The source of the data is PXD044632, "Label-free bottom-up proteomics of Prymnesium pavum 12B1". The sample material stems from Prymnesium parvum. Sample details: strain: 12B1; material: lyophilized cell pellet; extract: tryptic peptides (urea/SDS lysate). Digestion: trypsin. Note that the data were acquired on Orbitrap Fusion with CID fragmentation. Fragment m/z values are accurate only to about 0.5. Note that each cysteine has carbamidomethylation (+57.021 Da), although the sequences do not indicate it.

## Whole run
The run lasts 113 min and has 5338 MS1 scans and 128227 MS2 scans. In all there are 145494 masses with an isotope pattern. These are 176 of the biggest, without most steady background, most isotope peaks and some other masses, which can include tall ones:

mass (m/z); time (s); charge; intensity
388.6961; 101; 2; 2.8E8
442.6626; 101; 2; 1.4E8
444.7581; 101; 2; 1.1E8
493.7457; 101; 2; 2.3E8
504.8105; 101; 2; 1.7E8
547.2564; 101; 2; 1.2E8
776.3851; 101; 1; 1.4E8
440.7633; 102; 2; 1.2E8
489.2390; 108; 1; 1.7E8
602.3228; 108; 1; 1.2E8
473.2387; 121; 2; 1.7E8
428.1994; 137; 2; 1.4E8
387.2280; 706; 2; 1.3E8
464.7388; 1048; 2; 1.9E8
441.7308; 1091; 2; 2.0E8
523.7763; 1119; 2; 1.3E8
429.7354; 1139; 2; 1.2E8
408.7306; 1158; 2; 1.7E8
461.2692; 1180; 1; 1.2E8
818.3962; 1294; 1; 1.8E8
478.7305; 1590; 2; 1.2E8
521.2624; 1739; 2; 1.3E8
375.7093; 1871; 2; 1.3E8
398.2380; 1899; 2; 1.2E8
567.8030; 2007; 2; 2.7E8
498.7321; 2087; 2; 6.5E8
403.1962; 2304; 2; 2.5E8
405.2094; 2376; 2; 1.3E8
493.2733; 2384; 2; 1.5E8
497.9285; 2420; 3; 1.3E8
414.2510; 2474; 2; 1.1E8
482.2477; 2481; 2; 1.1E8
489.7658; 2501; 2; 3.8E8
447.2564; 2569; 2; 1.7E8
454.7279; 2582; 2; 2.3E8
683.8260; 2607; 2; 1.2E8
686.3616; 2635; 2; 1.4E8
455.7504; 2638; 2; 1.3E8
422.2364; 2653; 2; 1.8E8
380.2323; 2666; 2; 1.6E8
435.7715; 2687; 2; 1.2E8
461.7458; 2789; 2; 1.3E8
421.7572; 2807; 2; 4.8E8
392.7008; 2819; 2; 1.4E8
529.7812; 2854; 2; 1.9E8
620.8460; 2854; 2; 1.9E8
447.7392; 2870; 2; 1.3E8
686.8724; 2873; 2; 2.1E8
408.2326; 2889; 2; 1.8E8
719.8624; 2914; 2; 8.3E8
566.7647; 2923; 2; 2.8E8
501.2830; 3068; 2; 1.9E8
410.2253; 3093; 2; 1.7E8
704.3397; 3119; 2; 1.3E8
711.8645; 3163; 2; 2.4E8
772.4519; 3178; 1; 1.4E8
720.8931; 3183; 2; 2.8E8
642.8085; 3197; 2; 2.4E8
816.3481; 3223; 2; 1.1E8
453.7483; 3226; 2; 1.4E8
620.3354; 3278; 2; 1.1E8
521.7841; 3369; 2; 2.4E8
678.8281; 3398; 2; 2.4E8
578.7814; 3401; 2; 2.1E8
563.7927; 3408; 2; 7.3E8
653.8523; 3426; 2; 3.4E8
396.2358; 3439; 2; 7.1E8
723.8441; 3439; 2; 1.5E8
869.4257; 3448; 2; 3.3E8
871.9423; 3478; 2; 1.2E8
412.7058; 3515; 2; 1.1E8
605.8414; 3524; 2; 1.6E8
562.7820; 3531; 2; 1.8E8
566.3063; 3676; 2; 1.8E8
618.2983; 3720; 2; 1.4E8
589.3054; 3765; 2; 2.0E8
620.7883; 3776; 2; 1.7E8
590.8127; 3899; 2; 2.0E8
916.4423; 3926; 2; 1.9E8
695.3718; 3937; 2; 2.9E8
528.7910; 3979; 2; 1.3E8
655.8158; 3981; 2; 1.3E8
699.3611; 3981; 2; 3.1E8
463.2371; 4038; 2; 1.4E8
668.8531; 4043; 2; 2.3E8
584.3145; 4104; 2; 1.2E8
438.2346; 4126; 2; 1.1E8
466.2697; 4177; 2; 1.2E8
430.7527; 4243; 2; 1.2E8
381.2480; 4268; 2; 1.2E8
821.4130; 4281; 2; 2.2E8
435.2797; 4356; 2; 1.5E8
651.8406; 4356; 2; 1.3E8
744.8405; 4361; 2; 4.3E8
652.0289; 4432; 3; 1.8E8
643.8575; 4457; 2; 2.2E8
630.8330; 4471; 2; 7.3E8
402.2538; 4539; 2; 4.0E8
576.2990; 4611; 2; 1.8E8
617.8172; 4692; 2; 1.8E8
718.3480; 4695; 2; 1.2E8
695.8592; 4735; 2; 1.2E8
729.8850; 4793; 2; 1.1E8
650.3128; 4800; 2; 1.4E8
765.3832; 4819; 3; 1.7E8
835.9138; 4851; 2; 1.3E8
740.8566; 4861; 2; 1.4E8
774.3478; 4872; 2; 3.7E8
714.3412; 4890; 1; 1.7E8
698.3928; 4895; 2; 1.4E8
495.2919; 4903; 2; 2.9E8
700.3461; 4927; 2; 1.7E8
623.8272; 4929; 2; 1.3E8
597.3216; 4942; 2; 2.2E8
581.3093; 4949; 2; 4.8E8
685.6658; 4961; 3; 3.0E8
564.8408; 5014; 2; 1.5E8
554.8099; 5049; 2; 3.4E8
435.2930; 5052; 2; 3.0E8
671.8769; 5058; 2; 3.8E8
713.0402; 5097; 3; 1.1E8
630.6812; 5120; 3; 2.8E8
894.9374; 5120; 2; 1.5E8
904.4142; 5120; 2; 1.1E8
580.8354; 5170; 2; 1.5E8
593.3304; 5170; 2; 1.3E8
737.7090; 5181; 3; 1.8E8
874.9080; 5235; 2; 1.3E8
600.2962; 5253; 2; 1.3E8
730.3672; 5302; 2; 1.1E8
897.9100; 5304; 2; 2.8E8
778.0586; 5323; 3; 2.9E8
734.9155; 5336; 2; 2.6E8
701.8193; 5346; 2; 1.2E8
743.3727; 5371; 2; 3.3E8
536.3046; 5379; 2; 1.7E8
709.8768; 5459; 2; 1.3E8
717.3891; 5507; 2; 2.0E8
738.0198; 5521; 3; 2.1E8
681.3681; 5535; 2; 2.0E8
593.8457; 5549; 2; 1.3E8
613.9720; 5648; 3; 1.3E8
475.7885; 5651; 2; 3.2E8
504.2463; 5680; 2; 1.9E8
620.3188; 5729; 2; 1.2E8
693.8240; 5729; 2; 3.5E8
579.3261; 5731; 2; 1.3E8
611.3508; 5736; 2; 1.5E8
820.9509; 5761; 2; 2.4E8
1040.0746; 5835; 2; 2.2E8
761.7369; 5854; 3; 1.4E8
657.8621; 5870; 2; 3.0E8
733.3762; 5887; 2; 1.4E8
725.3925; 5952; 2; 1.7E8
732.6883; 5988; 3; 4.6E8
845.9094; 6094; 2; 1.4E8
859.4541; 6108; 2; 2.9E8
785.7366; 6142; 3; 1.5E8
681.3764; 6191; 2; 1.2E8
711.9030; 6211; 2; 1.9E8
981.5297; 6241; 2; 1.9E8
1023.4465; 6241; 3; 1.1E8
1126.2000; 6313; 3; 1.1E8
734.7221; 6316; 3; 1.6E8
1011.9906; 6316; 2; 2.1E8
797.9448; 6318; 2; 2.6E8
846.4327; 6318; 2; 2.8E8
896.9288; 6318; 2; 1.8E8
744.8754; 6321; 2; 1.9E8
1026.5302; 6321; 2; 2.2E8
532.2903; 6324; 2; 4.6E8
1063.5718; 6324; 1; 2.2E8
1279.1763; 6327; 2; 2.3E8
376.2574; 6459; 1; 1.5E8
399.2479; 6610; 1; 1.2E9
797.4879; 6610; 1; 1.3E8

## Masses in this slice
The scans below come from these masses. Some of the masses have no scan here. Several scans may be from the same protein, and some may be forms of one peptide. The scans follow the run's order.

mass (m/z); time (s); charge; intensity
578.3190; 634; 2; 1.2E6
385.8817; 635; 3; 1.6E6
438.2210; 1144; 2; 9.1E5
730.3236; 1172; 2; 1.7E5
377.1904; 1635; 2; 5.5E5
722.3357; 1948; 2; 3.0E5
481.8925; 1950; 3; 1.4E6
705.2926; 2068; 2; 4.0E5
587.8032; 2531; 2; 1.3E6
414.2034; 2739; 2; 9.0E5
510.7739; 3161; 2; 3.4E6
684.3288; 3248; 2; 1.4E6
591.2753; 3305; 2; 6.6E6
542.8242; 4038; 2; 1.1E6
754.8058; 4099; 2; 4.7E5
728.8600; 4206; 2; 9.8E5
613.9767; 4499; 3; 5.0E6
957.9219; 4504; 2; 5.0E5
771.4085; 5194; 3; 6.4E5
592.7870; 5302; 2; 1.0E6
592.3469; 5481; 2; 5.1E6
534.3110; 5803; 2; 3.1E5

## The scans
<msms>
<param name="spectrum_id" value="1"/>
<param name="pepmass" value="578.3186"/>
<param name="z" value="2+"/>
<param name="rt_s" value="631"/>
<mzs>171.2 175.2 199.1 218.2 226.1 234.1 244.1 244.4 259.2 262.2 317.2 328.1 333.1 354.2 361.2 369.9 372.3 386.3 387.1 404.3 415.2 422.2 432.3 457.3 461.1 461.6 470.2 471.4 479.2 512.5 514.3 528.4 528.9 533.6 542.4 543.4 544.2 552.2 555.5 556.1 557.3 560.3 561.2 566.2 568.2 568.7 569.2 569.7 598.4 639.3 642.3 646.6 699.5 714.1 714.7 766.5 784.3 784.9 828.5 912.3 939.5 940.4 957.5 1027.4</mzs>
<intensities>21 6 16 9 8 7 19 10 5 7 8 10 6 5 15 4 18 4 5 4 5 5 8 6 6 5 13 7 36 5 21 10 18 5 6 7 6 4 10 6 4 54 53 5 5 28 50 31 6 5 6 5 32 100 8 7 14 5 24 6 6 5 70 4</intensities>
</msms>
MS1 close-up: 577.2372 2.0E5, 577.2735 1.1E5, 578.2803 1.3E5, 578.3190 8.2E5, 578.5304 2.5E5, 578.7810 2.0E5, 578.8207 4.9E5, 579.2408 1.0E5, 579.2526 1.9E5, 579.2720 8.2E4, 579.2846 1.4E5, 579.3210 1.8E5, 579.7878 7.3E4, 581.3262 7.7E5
Proposed sequence: VVEEGNGVKPK - 99%
Protein: peptidylprolyl isomerase (AB1Y20_007591, A0AB34IWH7)
Peak labels: 244.1 -> y2, 372.3 -> y3, 528.4 -> y5, 642.3 -> y6, 699.5 -> y7, 828.5 -> y8, 957.5 -> y9, 479.2 -> y9^2+, 528.9 -> y10^2+, 199.1 -> b2, 328.1 -> b3, 457.3 -> b4, 514.3 -> b5, 784.3 -> b8, 226.1 -> y2-H2O, 354.2 -> y3-H2O, 939.5 -> y9-H2O, 766.5 -> b8-H2O, 171.2 -> a2, 569.2 -> precursor-H2O^2+

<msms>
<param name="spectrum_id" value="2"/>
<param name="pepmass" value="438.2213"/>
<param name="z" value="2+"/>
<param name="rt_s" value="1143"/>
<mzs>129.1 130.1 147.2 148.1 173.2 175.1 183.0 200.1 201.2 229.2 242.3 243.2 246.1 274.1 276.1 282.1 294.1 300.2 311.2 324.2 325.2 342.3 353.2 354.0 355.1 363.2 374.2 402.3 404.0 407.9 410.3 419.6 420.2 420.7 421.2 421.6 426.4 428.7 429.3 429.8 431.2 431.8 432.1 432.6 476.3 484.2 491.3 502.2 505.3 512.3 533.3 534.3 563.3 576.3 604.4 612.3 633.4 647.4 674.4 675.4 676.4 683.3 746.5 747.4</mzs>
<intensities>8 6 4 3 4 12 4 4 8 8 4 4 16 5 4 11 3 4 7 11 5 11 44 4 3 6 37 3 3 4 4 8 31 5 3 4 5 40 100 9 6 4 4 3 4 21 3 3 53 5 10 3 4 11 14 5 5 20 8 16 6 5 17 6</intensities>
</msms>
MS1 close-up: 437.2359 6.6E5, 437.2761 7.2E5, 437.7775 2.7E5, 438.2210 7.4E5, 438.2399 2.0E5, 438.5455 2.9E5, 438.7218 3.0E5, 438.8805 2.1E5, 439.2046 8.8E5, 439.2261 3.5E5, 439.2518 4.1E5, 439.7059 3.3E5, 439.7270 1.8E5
Proposed sequence: EVAAMQAR - 99%
Protein: Dipeptidase (AB1Y20_004380, A0AB34IZ61)
Peak labels: 175.1 -> y1, 246.1 -> y2, 374.2 -> y3, 505.3 -> y4, 576.3 -> y5, 647.4 -> y6, 324.2 -> y6^2+, 746.5 -> y7, 300.2 -> b3, 502.2 -> b5, 282.1 -> b3-H2O, 353.2 -> b4-H2O, 484.2 -> b5-H2O, 612.3 -> b6-H2O, 683.3 -> b7-H2O, 201.2 -> a2, 429.3 -> precursor-H2O^2+, 354.0 -> b4-H2O M+1, 747.4 -> y7 M+1

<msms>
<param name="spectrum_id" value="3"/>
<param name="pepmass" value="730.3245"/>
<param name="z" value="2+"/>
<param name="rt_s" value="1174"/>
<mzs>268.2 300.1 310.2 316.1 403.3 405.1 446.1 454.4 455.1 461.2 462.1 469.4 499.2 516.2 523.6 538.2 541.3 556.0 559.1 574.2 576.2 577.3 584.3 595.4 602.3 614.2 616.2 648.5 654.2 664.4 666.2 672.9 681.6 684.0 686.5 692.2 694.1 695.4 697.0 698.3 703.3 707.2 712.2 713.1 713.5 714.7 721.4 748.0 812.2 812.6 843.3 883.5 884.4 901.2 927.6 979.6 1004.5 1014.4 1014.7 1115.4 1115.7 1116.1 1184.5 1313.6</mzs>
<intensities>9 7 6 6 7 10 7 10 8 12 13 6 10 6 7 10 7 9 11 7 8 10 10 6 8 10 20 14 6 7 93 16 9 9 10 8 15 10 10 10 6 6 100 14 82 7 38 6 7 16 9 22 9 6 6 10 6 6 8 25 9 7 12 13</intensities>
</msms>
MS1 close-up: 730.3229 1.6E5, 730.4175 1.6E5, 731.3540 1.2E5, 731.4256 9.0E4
Proposed sequence: DTQTMAVHDNAEK - 99%
Protein: Phosphate transporter (AB1Y20_003371, A0AB34JEA8)
Peak labels: 461.2 -> y4, 576.2 -> y5, 812.6 -> y7, 883.5 -> y8, 1014.4 -> y9, 1115.4 -> y10, 672.9 -> y12^2+, 446.1 -> b4, 577.3 -> b5, 1184.5 -> b11, 1313.6 -> b12, 695.4 -> y6-H2O, 559.1 -> b5-H2O or y5-NH3, 648.5 -> b6 or b12-H2O^2+, 721.4 -> precursor-H2O^2+

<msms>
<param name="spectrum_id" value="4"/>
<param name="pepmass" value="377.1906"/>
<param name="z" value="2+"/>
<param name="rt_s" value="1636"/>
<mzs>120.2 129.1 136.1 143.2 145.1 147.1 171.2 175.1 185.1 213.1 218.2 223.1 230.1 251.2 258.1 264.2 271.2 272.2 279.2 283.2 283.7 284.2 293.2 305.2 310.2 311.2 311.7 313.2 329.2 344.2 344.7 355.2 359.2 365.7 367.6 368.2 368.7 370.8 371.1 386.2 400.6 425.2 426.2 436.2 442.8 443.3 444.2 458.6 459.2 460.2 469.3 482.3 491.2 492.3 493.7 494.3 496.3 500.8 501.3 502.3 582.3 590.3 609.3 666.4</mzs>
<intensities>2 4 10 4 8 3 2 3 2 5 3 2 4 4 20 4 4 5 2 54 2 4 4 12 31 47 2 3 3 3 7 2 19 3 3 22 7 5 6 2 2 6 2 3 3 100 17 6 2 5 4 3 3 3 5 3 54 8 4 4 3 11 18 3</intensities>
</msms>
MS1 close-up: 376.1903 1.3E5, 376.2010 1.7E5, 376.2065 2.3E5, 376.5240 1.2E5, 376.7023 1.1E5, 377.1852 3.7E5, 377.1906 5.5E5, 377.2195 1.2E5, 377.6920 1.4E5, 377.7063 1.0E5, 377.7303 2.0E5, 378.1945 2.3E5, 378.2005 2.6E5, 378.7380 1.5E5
Proposed sequence: SGIADYK - 99%
Protein: Phosphate transporter (AB1Y20_003371, A0AB34JEA8)
Peak labels: 147.1 -> y1, 310.2 -> y2, 425.2 -> y3, 496.3 -> y4, 609.3 -> y5, 305.2 -> y5^2+, 666.4 -> y6, 145.1 -> b2, 258.1 -> b3, 329.2 -> b4, 444.2 -> b5, 129.1 -> y1-H2O, 293.2 -> y2-NH3, 311.2 -> b4-H2O, 590.3 -> b6-NH3, 230.1 -> a3, 368.2 -> precursor-H2O^2+, 136.1 -> immonium Y

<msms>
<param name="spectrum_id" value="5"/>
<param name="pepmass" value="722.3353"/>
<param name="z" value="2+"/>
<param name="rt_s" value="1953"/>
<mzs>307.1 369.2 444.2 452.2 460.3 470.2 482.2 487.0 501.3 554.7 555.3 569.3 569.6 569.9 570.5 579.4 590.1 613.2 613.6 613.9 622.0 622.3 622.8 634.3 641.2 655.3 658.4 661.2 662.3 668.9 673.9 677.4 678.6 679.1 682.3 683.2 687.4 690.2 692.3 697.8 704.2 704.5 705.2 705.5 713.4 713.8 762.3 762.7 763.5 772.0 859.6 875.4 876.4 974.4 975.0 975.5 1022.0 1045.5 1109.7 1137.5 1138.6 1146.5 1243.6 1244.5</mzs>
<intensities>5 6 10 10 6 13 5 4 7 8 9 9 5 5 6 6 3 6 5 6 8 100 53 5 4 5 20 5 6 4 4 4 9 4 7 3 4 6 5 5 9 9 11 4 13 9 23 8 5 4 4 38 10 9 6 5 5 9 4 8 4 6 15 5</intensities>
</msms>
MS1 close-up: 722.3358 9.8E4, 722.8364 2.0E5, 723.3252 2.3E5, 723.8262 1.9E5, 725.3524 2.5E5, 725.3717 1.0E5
Proposed sequence: AEPTAVITCGHCK - 99%
Protein: RRM domain-containing protein (AB1Y20_020792, A0AB34JVR5)
Peak labels: 307.1 -> y2, 444.2 -> y3, 501.3 -> y4, 661.2 -> y5, 762.3 -> y6, 875.4 -> y7, 974.4 -> y8, 1045.5 -> y9, 1146.5 -> y10, 1243.6 -> y11, 622.3 -> y11^2+, 470.2 -> b5, 569.3 -> b6, 682.3 -> b7, 1137.5 -> b11, 452.2 -> b5-H2O, 713.4 -> precursor-H2O^2+, 683.2 -> b7 M+1, 876.4 -> y7 M+1, 1138.6 -> b11 M+1, 1244.5 -> y11 M+1

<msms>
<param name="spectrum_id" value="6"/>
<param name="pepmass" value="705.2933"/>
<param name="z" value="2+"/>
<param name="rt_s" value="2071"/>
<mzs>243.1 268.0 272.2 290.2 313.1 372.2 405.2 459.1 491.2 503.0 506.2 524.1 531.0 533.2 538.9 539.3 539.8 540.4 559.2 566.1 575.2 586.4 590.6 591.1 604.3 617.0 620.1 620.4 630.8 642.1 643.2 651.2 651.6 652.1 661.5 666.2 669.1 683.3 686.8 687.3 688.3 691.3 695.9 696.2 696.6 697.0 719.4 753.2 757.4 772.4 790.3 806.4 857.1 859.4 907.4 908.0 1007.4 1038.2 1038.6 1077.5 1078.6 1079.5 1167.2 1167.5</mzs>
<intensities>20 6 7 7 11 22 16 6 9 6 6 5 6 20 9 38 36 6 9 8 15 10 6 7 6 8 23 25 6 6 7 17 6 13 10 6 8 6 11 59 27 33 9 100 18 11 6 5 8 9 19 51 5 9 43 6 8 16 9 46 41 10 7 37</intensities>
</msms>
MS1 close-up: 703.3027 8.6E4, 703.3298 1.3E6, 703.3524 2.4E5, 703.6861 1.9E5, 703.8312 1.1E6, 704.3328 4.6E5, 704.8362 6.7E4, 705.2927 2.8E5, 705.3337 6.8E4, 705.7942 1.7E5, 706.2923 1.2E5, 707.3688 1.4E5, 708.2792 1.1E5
Proposed sequence: IEEMTDASQDDR - 99%
Protein: Uncharacterized protein (AB1Y20_015512, A0AB34JYP7)
Peak labels: 290.2 -> y2, 405.2 -> y3, 533.2 -> y4, 620.4 -> y5, 691.3 -> y6, 806.4 -> y7, 907.4 -> y8, 1167.5 -> y10, 243.1 -> b2, 372.2 -> b3, 604.3 -> b5, 719.4 -> b6, 790.3 -> b7, 272.2 -> y2-H2O, 586.4 -> b5-H2O, 772.4 -> b7-H2O, 859.4 -> b8-H2O, 696.2 -> precursor-H2O^2+

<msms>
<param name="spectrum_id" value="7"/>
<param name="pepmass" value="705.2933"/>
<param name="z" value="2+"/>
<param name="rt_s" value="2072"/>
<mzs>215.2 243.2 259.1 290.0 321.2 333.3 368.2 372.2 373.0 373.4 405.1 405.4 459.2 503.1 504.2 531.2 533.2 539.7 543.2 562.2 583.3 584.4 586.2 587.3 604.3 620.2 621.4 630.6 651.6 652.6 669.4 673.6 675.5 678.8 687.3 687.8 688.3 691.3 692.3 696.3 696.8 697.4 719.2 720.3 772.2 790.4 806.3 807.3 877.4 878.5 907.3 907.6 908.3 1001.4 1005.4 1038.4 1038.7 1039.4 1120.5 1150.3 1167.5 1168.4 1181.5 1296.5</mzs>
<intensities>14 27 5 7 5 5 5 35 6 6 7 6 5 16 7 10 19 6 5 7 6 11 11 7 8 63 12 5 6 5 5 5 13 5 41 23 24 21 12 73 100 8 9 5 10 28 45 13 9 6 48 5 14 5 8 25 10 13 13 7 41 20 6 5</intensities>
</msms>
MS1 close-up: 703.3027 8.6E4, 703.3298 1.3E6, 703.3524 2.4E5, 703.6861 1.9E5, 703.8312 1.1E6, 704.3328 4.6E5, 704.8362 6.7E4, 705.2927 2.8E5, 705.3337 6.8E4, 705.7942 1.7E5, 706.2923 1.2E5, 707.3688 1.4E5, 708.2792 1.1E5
Same precursor as scan 6 and at about the same time. Recurring here: scan 6's y2, y3, y4, y5, y6, y7, y8 and y10.
Proposed sequence: IEEMTDASQDDR - 99%
Protein: Uncharacterized protein (AB1Y20_015512, A0AB34JYP7)
Peak labels: 290.0 -> y2, 405.1 -> y3, 533.2 -> y4, 620.2 -> y5, 691.3 -> y6, 806.3 -> y7, 907.3 -> y8, 1038.4 -> y9, 1167.5 -> y10, 584.4 -> y10^2+, 1296.5 -> y11, 243.2 -> b2, 372.2 -> b3, 503.1 -> b4, 604.3 -> b5, 719.2 -> b6, 790.4 -> b7, 877.4 -> b8, 1005.4 -> b9, 1120.5 -> b10, 586.2 -> b5-H2O, 772.2 -> b7-H2O, 215.2 -> a2, 696.3 -> precursor-H2O^2+, 373.0 -> b3 M+1, 504.2 -> b4 M+1, 621.4 -> y5 M+1, 692.3 -> y6 M+1, 720.3 -> b6 M+1, 807.3 -> y7 M+1, 878.5 -> b8 M+1, 1168.4 -> y10 M+1

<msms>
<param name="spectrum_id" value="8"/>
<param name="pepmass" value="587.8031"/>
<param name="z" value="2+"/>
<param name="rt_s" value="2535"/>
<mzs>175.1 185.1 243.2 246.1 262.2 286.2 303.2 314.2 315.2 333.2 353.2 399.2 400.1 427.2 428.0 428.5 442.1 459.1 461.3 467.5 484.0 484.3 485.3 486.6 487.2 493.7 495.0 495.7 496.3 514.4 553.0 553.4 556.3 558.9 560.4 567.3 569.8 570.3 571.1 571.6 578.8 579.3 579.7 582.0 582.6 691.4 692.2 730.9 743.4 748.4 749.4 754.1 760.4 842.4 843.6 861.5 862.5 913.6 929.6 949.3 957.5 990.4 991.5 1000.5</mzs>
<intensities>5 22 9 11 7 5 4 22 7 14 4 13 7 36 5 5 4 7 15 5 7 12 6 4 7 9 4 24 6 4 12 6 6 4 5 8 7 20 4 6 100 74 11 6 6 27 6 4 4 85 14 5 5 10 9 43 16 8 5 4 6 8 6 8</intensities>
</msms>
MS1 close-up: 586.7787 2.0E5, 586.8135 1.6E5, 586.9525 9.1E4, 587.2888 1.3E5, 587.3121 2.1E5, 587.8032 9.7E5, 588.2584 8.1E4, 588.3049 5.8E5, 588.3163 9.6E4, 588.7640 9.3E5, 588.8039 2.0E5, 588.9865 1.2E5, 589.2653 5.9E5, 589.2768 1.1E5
Proposed sequence: ALELGTEQSAR - 99%
Protein: J domain-containing protein (AB1Y20_014146, A0AB34ICV9)
Peak labels: 175.1 -> y1, 246.1 -> y2, 333.2 -> y3, 461.3 -> y4, 691.4 -> y6, 748.4 -> y7, 861.5 -> y8, 990.4 -> y9, 495.7 -> y9^2+, 185.1 -> b2, 314.2 -> b3, 427.2 -> b4, 484.3 -> b5, 842.4 -> b8, 929.6 -> b9, 1000.5 -> b10, 567.3 -> b6-H2O, 286.2 -> a3, 399.2 -> a4, 578.8 -> precursor-H2O^2+, 692.2 -> y6 M+1, 749.4 -> y7 M+1, 862.5 -> y8 M+1, 991.5 -> y9 M+1

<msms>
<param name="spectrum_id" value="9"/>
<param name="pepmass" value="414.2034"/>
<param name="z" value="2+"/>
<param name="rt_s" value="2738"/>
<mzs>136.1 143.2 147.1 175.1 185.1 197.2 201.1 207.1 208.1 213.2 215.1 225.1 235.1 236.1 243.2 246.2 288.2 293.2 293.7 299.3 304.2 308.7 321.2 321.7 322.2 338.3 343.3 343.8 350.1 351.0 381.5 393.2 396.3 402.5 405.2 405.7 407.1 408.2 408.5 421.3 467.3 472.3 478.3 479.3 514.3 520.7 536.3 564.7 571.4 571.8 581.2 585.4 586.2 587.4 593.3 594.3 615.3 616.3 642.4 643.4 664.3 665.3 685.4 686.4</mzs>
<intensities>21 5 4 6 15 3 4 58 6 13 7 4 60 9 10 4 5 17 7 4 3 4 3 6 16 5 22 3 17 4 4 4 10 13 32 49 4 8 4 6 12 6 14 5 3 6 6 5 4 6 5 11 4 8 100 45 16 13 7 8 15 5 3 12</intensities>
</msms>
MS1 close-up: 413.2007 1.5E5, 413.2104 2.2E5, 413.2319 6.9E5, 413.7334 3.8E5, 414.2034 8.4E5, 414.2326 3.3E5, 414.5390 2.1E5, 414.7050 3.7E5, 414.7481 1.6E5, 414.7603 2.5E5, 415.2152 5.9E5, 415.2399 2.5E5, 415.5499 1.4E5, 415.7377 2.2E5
Proposed sequence: YADGFVR - 95%
Protein: Dipeptidase (AB1Y20_004380, A0AB34IZ61)
Peak labels: 175.1 -> y1, 421.3 -> y3, 478.3 -> y4, 593.3 -> y5, 664.3 -> y6, 235.1 -> b2, 350.1 -> b3, 407.1 -> b4, 536.3 -> b5-H2O, 207.1 -> a2, 322.2 -> a3, 405.2 -> precursor-H2O^2+, 351.0 -> b3 M+1, 479.3 -> y4 M+1, 594.3 -> y5 M+1, 665.3 -> y6 M+1

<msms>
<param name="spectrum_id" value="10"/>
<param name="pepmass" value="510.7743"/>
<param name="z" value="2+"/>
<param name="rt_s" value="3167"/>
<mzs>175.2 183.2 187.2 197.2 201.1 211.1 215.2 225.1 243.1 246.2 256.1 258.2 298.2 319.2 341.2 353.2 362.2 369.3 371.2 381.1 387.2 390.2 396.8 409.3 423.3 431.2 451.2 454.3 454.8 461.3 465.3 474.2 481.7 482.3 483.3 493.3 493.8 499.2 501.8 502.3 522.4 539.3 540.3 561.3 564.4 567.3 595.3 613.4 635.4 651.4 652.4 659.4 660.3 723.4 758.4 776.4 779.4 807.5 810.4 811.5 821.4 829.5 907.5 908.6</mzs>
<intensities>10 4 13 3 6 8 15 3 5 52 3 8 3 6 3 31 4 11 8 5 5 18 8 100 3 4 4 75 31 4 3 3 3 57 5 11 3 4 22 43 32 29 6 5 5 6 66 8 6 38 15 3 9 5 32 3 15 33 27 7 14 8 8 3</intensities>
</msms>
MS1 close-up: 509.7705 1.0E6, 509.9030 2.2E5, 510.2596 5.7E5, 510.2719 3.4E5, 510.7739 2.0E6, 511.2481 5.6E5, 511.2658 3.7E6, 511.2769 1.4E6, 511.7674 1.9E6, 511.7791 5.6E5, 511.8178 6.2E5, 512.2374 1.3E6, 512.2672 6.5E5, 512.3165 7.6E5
Proposed sequence: IPSALGYGSR - 99%
Protein: peptidylprolyl isomerase (AB1Y20_007591, A0AB34IWH7)
Peak labels: 175.2 -> y1, 319.2 -> y3, 482.3 -> y4, 652.4 -> y6, 723.4 -> y7, 362.2 -> y7^2+, 810.4 -> y8, 907.5 -> y9, 454.3 -> y9^2+, 211.1 -> b2, 298.2 -> b3, 369.3 -> b4, 635.4 -> y6-NH3, 396.8 -> y8-H2O^2+, 183.2 -> a2, 341.2 -> a4, 539.3 -> y5 or b6, 501.8 -> precursor-H2O^2+, 483.3 -> y4 M+1, 811.5 -> y8 M+1, 908.6 -> y9 M+1

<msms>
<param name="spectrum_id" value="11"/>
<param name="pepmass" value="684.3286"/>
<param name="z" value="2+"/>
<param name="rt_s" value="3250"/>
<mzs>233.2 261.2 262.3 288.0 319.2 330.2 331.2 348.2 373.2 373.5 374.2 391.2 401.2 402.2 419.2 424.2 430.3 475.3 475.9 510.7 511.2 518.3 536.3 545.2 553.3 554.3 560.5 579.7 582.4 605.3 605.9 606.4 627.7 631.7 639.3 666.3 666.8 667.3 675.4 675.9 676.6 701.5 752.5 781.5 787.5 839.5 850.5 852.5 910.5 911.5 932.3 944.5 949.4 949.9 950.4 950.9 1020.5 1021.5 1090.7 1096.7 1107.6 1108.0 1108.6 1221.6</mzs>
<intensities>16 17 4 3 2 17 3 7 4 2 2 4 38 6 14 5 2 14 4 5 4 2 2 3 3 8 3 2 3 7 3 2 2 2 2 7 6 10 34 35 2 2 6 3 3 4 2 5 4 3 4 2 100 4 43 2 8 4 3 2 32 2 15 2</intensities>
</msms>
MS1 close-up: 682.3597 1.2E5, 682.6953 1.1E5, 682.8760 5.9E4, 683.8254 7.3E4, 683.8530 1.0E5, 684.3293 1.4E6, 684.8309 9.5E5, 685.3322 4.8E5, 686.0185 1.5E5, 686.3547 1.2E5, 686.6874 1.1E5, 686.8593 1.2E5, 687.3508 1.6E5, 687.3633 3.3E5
Proposed sequence: LFSAPANGGEYGGK - 99%
Protein: Dipeptidase (AB1Y20_004380, A0AB34IZ61)
Peak labels: 424.2 -> y4, 553.3 -> y5, 667.3 -> y7, 781.5 -> y8, 852.5 -> y9, 949.4 -> y10, 475.3 -> y10^2+, 1020.5 -> y11, 510.7 -> y11^2+, 1107.6 -> y12, 554.3 -> y12^2+, 348.2 -> b3, 419.2 -> b4, 701.5 -> b7, 944.5 -> b10, 1221.6 -> b13, 536.3 -> y5-NH3, 330.2 -> b3-H2O, 401.2 -> b4-H2O, 233.2 -> a2, 787.5 -> a9, 261.2 -> y3 or b2, 675.4 -> precursor-H2O^2+, 1021.5 -> y11 M+1

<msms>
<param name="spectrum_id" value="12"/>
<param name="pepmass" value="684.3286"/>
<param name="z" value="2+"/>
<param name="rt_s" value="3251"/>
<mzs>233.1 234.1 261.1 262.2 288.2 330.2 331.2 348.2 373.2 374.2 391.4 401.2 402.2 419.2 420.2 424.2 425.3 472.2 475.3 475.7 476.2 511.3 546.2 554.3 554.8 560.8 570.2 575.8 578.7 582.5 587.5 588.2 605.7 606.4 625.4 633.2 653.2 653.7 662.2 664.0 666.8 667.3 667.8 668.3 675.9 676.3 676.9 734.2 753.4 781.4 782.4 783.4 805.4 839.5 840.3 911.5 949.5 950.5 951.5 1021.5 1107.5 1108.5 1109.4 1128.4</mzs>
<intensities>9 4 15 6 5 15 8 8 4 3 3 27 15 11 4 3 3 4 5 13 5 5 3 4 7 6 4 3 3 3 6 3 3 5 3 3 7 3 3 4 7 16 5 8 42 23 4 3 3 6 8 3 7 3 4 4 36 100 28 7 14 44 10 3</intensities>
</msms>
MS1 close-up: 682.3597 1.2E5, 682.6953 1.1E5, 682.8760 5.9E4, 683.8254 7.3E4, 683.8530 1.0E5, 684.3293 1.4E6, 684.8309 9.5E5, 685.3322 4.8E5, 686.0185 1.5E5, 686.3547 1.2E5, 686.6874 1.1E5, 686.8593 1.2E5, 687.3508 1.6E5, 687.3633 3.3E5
Same precursor as scan 11 and at about the same time. Shared peaks include scan 11's b3, b4, y4, y7, y8, y10 and y10^2+.
Proposed sequence: LFSAPANGGEYGGK - 99%
Protein: Dipeptidase (AB1Y20_004380, A0AB34IZ61)
Peak labels: 424.2 -> y4, 667.3 -> y7, 781.4 -> y8, 949.5 -> y10, 475.3 -> y10^2+, 348.2 -> b3, 419.2 -> b4, 330.2 -> b3-H2O, 401.2 -> b4-H2O, 233.1 -> a2, 261.1 -> y3 or b2, 1107.5 -> y12 or b11

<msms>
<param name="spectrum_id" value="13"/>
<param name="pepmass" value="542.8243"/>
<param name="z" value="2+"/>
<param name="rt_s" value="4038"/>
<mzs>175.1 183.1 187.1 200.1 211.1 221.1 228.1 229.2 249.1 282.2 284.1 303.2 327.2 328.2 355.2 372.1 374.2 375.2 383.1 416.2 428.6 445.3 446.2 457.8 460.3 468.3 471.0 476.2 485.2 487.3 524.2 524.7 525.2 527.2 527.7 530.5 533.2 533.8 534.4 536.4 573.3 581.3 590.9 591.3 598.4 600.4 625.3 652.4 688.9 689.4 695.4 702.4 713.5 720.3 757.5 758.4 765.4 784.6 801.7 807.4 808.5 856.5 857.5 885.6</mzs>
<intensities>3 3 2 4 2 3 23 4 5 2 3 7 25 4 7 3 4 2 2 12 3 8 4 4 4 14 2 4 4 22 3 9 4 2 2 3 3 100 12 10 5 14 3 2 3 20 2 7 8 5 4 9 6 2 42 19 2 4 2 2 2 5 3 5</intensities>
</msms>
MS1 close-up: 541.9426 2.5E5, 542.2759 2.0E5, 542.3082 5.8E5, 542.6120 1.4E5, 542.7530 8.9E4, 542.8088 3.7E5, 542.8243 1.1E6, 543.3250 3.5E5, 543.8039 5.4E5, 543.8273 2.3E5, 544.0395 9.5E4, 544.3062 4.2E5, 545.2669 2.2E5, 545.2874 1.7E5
Proposed sequence: QATALLALQR - 99%
Protein: J domain-containing protein (AB1Y20_014146, A0AB34ICV9)
Peak labels: 175.1 -> y1, 303.2 -> y2, 416.2 -> y3, 487.3 -> y4, 600.4 -> y5, 713.5 -> y6, 784.6 -> y7, 885.6 -> y8, 200.1 -> b2, 372.1 -> b4, 485.2 -> b5, 598.4 -> b6, 183.1 -> b2-NH3, 284.1 -> b3-NH3, 355.2 -> b4-NH3, 468.3 -> b5-NH3, 581.3 -> b6-NH3, 652.4 -> b7-NH3, 533.8 -> precursor-H2O^2+

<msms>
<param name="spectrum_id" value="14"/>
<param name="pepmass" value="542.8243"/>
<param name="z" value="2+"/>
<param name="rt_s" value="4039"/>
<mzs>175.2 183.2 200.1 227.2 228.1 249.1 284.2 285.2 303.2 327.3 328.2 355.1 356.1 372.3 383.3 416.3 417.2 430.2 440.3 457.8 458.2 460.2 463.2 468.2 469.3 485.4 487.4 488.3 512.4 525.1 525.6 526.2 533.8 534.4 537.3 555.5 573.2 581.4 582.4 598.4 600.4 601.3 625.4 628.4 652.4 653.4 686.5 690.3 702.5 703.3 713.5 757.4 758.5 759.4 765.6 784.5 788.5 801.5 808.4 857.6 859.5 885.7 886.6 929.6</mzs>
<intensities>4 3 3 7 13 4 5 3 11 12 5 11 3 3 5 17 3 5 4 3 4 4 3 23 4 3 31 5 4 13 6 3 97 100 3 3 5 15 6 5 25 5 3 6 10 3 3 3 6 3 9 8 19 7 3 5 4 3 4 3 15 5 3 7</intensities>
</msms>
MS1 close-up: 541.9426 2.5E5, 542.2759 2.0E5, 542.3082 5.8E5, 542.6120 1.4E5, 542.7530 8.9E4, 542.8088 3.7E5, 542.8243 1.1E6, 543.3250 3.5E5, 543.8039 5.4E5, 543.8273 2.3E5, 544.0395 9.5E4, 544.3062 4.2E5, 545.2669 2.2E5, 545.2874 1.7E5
Same precursor as scan 13 and at about the same time. Shared peaks include scan 13's y1, y2, y3, y4, y5, y6, y7 and y8.
Proposed sequence: QATALLALQR - 99%
Protein: J domain-containing protein (AB1Y20_014146, A0AB34ICV9)
Peak labels: 175.2 -> y1, 303.2 -> y2, 416.3 -> y3, 487.4 -> y4, 600.4 -> y5, 713.5 -> y6, 784.5 -> y7, 885.7 -> y8, 200.1 -> b2, 372.3 -> b4, 485.4 -> b5, 598.4 -> b6, 183.2 -> b2-NH3, 284.2 -> b3-NH3, 355.1 -> b4-NH3, 468.2 -> b5-NH3, 581.4 -> b6-NH3, 652.4 -> b7-NH3, 533.8 -> precursor-H2O^2+, 356.1 -> b4-NH3 M+1, 417.2 -> y3 M+1, 488.3 -> y4 M+1, 582.4 -> b6-NH3 M+1, 601.3 -> y5 M+1, 653.4 -> b7-NH3 M+1, 886.6 -> y8 M+1

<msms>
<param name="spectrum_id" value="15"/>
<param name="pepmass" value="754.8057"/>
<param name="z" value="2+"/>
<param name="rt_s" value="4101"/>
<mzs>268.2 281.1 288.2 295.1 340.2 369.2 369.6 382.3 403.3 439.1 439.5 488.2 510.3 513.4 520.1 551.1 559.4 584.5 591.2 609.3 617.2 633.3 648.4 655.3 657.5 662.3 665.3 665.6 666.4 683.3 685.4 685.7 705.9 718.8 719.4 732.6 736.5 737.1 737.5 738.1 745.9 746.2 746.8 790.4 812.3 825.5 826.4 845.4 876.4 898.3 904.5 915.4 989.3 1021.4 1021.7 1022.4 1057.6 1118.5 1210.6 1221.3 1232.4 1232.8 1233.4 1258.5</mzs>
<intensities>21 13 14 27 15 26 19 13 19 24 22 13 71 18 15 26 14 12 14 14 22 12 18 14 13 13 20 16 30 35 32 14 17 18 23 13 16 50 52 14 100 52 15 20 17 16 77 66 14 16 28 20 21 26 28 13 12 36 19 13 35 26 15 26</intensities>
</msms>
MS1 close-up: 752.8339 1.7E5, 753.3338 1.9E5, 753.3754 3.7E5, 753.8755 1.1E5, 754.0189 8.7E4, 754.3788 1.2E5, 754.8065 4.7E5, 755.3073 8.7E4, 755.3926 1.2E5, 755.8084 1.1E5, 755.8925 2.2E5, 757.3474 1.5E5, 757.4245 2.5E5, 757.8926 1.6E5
Proposed sequence: YLNEYCDDFNR - 99%
Protein: Uncharacterized protein (AB1Y20_015512, A0AB34JYP7)
Peak labels: 551.1 -> y4, 666.4 -> y5, 826.4 -> y6, 989.3 -> y7, 1118.5 -> y8, 1232.4 -> y9, 520.1 -> b4, 683.3 -> b5, 665.3 -> b5-H2O, 745.9 -> precursor-H2O^2+

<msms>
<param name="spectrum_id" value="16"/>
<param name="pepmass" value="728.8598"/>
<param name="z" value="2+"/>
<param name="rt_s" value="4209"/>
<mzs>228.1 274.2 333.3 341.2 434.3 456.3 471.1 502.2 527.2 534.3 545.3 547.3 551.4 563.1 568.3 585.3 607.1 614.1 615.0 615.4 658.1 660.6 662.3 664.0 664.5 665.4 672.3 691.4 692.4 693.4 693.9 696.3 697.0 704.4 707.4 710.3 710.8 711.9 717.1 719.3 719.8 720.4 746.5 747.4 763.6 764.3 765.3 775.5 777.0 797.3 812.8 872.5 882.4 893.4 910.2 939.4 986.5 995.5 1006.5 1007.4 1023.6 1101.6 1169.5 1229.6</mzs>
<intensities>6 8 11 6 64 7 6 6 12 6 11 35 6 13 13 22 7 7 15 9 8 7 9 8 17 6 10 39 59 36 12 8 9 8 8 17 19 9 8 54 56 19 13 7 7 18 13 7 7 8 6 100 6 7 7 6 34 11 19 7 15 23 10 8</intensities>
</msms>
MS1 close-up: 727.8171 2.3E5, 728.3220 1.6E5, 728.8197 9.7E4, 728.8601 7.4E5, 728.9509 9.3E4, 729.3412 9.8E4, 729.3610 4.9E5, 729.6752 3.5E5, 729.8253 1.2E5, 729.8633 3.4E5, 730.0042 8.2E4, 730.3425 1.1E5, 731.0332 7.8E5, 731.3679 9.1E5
Proposed sequence: LNQDNPDLLCVR - 99%
Protein: J domain-containing protein (AB1Y20_014146, A0AB34ICV9)
Peak labels: 274.2 -> y2, 434.3 -> y3, 547.3 -> y4, 660.6 -> y5, 775.5 -> y6, 872.5 -> y7, 986.5 -> y8, 1101.6 -> y9, 551.4 -> y9^2+, 1229.6 -> y10, 615.4 -> y10^2+, 672.3 -> y11^2+, 228.1 -> b2, 471.1 -> b4, 585.3 -> b5, 797.3 -> b7, 1023.6 -> b9, 568.3 -> b5-NH3, 893.4 -> b8-NH3, 1006.5 -> b9-NH3, 882.4 -> a8, 995.5 -> a9, 719.8 -> precursor-H2O^2+, 1007.4 -> b9-NH3 M+1

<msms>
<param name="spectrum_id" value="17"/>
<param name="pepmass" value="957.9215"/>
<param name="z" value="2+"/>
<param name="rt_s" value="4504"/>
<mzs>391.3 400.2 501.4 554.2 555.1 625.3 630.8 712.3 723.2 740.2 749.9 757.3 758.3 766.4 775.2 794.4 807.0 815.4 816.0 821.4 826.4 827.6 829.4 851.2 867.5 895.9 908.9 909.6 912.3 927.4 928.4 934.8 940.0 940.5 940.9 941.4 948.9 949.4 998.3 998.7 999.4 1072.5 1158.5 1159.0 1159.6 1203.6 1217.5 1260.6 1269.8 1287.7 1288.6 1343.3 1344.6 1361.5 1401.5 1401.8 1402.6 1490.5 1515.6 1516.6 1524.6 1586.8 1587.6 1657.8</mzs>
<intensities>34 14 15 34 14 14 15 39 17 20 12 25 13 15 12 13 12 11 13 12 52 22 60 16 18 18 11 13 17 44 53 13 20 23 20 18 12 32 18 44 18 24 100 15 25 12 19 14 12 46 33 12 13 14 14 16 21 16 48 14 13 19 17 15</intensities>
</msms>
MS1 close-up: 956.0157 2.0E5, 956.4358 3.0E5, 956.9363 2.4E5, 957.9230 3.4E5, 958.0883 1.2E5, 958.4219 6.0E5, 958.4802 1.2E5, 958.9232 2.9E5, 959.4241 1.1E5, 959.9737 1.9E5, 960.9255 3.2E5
Proposed sequence: AWAANNECATNSAYMLK - 99%
Protein: Thioredoxin domain-containing protein (AB1Y20_018118, A0AB34JR06)
Peak labels: 391.3 -> y3, 554.2 -> y4, 625.3 -> y5, 712.3 -> y6, 826.4 -> y7, 927.4 -> y8, 998.7 -> y9, 1158.5 -> y10, 1287.7 -> y11, 1401.8 -> y12, 1515.6 -> y13, 1586.8 -> y14, 1657.8 -> y15, 829.4 -> y15^2+, 400.2 -> b4, 757.3 -> b7, 1203.6 -> b11, 1361.5 -> b13, 1524.6 -> b14, 740.2 -> b7-NH3, 1072.5 -> b10-NH3, 1344.6 -> b13-NH3, 948.9 -> precursor-H2O^2+, 555.1 -> y4 M+1, 758.3 -> b7 M+1, 827.6 -> y7 M+1, 1288.6 -> y11 M+1, 1516.6 -> y13 M+1

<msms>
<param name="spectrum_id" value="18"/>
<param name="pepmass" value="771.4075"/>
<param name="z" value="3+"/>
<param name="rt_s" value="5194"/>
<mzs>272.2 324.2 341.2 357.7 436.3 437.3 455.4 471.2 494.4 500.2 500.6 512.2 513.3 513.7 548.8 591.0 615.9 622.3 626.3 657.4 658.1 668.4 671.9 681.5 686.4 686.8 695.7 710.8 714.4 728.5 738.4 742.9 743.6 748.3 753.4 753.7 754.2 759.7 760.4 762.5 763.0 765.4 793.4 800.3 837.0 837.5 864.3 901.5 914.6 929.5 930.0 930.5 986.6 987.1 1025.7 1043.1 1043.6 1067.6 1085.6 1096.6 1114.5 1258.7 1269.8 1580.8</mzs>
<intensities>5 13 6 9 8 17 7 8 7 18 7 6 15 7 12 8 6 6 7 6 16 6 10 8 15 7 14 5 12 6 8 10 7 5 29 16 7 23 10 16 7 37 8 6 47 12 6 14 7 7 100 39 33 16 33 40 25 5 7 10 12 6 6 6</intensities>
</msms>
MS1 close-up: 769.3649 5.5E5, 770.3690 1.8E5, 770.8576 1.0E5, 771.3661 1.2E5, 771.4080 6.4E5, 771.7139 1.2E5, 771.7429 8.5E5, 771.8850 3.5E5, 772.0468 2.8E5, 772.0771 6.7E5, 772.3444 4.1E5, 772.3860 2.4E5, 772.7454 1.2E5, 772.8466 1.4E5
Proposed sequence: QVLLGESTTSSIAPVDGWAKPR - 99%
Protein: Dipeptidase (AB1Y20_004380, A0AB34IZ61)
Peak labels: 272.2 -> y2, 471.2 -> y4, 657.4 -> y5, 714.4 -> y6, 357.7 -> y6^2+, 1025.7 -> y9, 513.3 -> y9^2+, 1096.6 -> y10, 548.8 -> y10^2+, 793.4 -> y15^2+, 837.0 -> y16^2+, 901.5 -> y17^2+, 930.0 -> y18^2+, 986.6 -> y19^2+, 658.1 -> y19^3+, 1043.1 -> y20^2+, 341.2 -> b3, 929.5 -> b9, 324.2 -> b3-NH3, 436.3 -> b4-H2O, 437.3 -> b4-NH3, 494.4 -> b5-NH3, 622.3 -> b6-H2O, 1085.6 -> b11-H2O, 1269.8 -> b13-H2O, 765.4 -> precursor-H2O^3+

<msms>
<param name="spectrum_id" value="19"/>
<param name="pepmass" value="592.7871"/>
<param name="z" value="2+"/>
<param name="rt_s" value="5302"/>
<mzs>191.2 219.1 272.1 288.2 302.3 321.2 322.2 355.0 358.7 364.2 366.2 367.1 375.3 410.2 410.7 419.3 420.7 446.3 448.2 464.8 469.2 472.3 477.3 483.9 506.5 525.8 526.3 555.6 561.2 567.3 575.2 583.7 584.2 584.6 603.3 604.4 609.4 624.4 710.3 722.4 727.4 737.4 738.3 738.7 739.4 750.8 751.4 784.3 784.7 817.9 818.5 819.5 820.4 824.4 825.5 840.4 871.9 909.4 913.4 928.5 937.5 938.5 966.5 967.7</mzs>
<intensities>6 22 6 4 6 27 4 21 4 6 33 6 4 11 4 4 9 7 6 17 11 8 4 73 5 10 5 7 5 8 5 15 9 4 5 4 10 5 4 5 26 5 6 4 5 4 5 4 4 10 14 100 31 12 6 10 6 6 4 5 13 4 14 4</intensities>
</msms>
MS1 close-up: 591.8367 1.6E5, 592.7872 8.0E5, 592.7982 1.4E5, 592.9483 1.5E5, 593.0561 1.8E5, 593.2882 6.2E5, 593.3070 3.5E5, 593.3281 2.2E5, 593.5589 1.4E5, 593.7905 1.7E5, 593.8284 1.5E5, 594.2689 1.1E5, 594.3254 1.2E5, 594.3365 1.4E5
Proposed sequence: FAFPSESFPR - 99%
Protein: Dipeptidase (AB1Y20_004380, A0AB34IZ61)
Peak labels: 272.1 -> y2, 419.3 -> y3, 506.5 -> y4, 722.4 -> y6, 819.5 -> y7, 410.2 -> y7^2+, 966.5 -> y8, 483.9 -> y8^2+, 219.1 -> b2, 366.2 -> b3, 913.4 -> b8, 191.2 -> a2, 583.7 -> precursor-H2O^2+, 367.1 -> b3 M+1, 820.4 -> y7 M+1, 967.7 -> y8 M+1

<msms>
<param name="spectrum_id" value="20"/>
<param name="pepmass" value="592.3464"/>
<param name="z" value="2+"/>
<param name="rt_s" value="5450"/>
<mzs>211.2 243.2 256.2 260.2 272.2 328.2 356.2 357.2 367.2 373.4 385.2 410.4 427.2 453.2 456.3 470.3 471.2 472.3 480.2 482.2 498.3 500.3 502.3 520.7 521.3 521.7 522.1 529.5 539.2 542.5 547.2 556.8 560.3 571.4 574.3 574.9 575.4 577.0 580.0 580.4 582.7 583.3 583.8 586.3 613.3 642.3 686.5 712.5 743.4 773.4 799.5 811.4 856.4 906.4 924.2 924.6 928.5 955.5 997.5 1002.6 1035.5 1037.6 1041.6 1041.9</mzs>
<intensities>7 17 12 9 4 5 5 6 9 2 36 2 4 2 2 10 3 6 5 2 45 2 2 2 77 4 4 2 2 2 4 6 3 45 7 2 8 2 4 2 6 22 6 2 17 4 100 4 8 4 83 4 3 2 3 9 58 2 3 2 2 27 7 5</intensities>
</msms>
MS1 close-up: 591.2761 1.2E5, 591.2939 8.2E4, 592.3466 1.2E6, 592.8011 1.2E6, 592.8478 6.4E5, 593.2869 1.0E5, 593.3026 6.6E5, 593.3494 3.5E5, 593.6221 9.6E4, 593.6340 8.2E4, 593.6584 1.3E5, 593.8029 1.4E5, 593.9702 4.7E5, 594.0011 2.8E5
Proposed sequence: AALELDPTLLK - 99%
Protein: J domain-containing protein (AB1Y20_014146, A0AB34ICV9)
Peak labels: 260.2 -> y2, 373.4 -> y3, 571.4 -> y5, 686.5 -> y6, 799.5 -> y7, 928.5 -> y8, 1041.6 -> y9, 521.3 -> y9^2+, 556.8 -> y10^2+, 256.2 -> b3, 385.2 -> b4, 498.3 -> b5, 613.3 -> b6, 811.4 -> b8, 924.6 -> b9, 1037.6 -> b10, 243.2 -> y2-NH3, 367.2 -> b4-H2O, 357.2 -> a4, 470.3 -> a5, 583.3 -> precursor-H2O^2+

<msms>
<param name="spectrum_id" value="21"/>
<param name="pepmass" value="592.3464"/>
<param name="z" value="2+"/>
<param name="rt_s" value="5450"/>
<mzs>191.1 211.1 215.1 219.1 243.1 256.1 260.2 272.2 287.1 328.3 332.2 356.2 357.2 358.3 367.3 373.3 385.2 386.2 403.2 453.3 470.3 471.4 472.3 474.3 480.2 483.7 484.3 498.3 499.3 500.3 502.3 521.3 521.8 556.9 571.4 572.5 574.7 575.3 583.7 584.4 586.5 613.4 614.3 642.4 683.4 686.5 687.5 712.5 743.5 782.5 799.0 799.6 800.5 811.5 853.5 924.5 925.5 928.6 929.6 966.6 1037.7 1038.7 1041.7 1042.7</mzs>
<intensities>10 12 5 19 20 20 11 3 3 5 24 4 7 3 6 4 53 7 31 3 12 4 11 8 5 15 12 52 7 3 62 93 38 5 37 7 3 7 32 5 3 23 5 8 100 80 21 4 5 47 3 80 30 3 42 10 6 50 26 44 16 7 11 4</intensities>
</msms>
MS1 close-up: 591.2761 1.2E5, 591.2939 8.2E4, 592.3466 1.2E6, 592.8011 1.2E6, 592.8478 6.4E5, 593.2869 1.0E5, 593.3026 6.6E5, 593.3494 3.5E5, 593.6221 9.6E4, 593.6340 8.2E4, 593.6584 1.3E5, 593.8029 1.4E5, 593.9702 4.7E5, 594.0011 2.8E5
The same precursor as scan 20 and at about the same time. The peaks in common include that scan's y3, y5, y6, y7, y8, y9, y9^2+ and y10^2+.
Proposed sequence: AALELDPTLLK - 99%
Protein: J domain-containing protein (AB1Y20_014146, A0AB34ICV9)
Peak labels: 260.2 -> y2, 373.3 -> y3, 474.3 -> y4, 571.4 -> y5, 686.5 -> y6, 799.6 -> y7, 928.6 -> y8, 1041.7 -> y9, 521.3 -> y9^2+, 556.9 -> y10^2+, 256.1 -> b3, 385.2 -> b4, 498.3 -> b5, 613.4 -> b6, 811.5 -> b8, 924.5 -> b9, 1037.7 -> b10, 356.2 -> y3-NH3, 367.3 -> b4-H2O, 357.2 -> a4, 583.7 -> precursor-H2O^2+, 386.2 -> b4 M+1, 499.3 -> b5 M+1, 572.5 -> y5 M+1, 614.3 -> b6 M+1, 687.5 -> y6 M+1, 800.5 -> y7 M+1, 925.5 -> b9 M+1, 929.6 -> y8 M+1, 1038.7 -> b10 M+1, 1042.7 -> y9 M+1

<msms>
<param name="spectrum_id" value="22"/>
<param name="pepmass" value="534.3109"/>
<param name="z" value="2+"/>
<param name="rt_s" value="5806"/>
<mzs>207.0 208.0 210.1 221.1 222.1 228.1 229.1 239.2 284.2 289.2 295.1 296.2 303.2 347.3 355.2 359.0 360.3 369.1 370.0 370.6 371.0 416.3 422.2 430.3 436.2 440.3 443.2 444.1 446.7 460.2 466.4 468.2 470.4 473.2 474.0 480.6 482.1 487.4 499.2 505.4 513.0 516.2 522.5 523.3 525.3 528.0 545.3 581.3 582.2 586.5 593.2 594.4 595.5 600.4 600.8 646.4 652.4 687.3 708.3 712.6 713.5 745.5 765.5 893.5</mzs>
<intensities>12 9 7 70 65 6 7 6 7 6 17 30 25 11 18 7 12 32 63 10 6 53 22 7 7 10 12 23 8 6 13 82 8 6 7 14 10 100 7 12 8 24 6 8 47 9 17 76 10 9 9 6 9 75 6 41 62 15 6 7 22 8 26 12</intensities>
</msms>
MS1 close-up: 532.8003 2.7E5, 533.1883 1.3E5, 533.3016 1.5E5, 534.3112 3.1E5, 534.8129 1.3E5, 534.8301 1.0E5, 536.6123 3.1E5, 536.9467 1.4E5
Relative to scan 13, this peptide measures about 17.03 Da lighter. The peaks in common include that scan's y2, y3, y4, y5 and y6. Moved by the same mass: that scan's b4 to 355.2, b5 to 468.2, b6 to 581.3.
Proposed sequence: (pyro)-QATALLALQR - 99%
Protein: J domain-containing protein (AB1Y20_014146, A0AB34ICV9)
Peak labels: 303.2 -> y2, 416.3 -> y3, 487.4 -> y4, 600.4 -> y5, 713.5 -> y6, 443.2 -> y8^2+, 284.2 -> b3, 355.2 -> b4, 468.2 -> b5, 581.3 -> b6, 652.4 -> b7, 765.5 -> b8, 893.5 -> b9, 440.3 -> a5, 525.3 -> precursor-H2O^2+, 582.2 -> b6 M+1

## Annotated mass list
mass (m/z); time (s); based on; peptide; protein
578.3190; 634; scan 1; VVEEGNGVKPK; peptidylprolyl isomerase (A0AB34IWH7)
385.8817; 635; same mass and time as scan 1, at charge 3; VVEEGNGVKPK; peptidylprolyl isomerase (A0AB34IWH7)
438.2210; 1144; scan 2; EVAAMQAR; Dipeptidase (A0AB34IZ61)
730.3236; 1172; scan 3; DTQTMAVHDNAEK; Phosphate transporter (A0AB34JEA8)
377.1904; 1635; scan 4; SGIADYK; Phosphate transporter (A0AB34JEA8)
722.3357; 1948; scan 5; AEPTAVITCGHCK; RRM domain-containing protein (A0AB34JVR5)
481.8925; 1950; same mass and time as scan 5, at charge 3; AEPTAVITCGHCK; RRM domain-containing protein (A0AB34JVR5)
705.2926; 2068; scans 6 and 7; IEEMTDASQDDR; Uncharacterized protein (A0AB34JYP7)
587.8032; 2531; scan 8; ALELGTEQSAR; J domain-containing protein (A0AB34ICV9)
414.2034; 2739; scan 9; YADGFVR; Dipeptidase (A0AB34IZ61)
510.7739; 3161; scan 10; IPSALGYGSR; peptidylprolyl isomerase (A0AB34IWH7)
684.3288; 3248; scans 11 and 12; LFSAPANGGEYGGK; Dipeptidase (A0AB34IZ61)
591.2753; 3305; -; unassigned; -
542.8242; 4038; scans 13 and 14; QATALLALQR; J domain-containing protein (A0AB34ICV9)
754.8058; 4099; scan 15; YLNEYCDDFNR; Uncharacterized protein (A0AB34JYP7)
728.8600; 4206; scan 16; LNQDNPDLLCVR; J domain-containing protein (A0AB34ICV9)
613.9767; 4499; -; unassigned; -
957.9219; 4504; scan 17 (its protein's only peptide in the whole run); AWAANNECATNSAYMLK; Thioredoxin domain-containing protein (A0AB34JR06) (rests on one peptide)
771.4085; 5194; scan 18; QVLLGESTTSSIAPVDGWAKPR; Dipeptidase (A0AB34IZ61)
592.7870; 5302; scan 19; FAFPSESFPR; Dipeptidase (A0AB34IZ61)
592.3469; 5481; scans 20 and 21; AALELDPTLLK; J domain-containing protein (A0AB34ICV9)
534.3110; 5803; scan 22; (pyro)-QATALLALQR; J domain-containing protein (A0AB34ICV9)

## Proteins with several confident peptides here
- Scans 1 and 10: 2 peptides of peptidylprolyl isomerase (AB1Y20_007591, A0AB34IWH7). These scans cover residues 94-104 and 163-172 of its 195 residues.
- Scans 2, 9, 11, 12, 18 and 19: 5 peptides of Dipeptidase (AB1Y20_004380, A0AB34IZ61). These scans cover residues 113-134, 267-280, 359-368, 458-465 and 516-522 of its 687 residues.
- Scans 3 and 4: 2 peptides of Phosphate transporter (AB1Y20_003371, A0AB34JEA8). These scans cover residues 77-83 and 338-350 of its 555 residues.
- Scans 6, 7 and 15: 2 peptides of Uncharacterized protein (AB1Y20_015512, A0AB34JYP7). These scans cover residues 93-103 and 182-193 of its 197 residues.
- Scans 8, 13, 14, 16, 20, 21 and 22: 4 peptides of J domain-containing protein (AB1Y20_014146, A0AB34ICV9). These scans cover residues 77-86, 219-229, 284-294 and 343-354 of its 647 residues.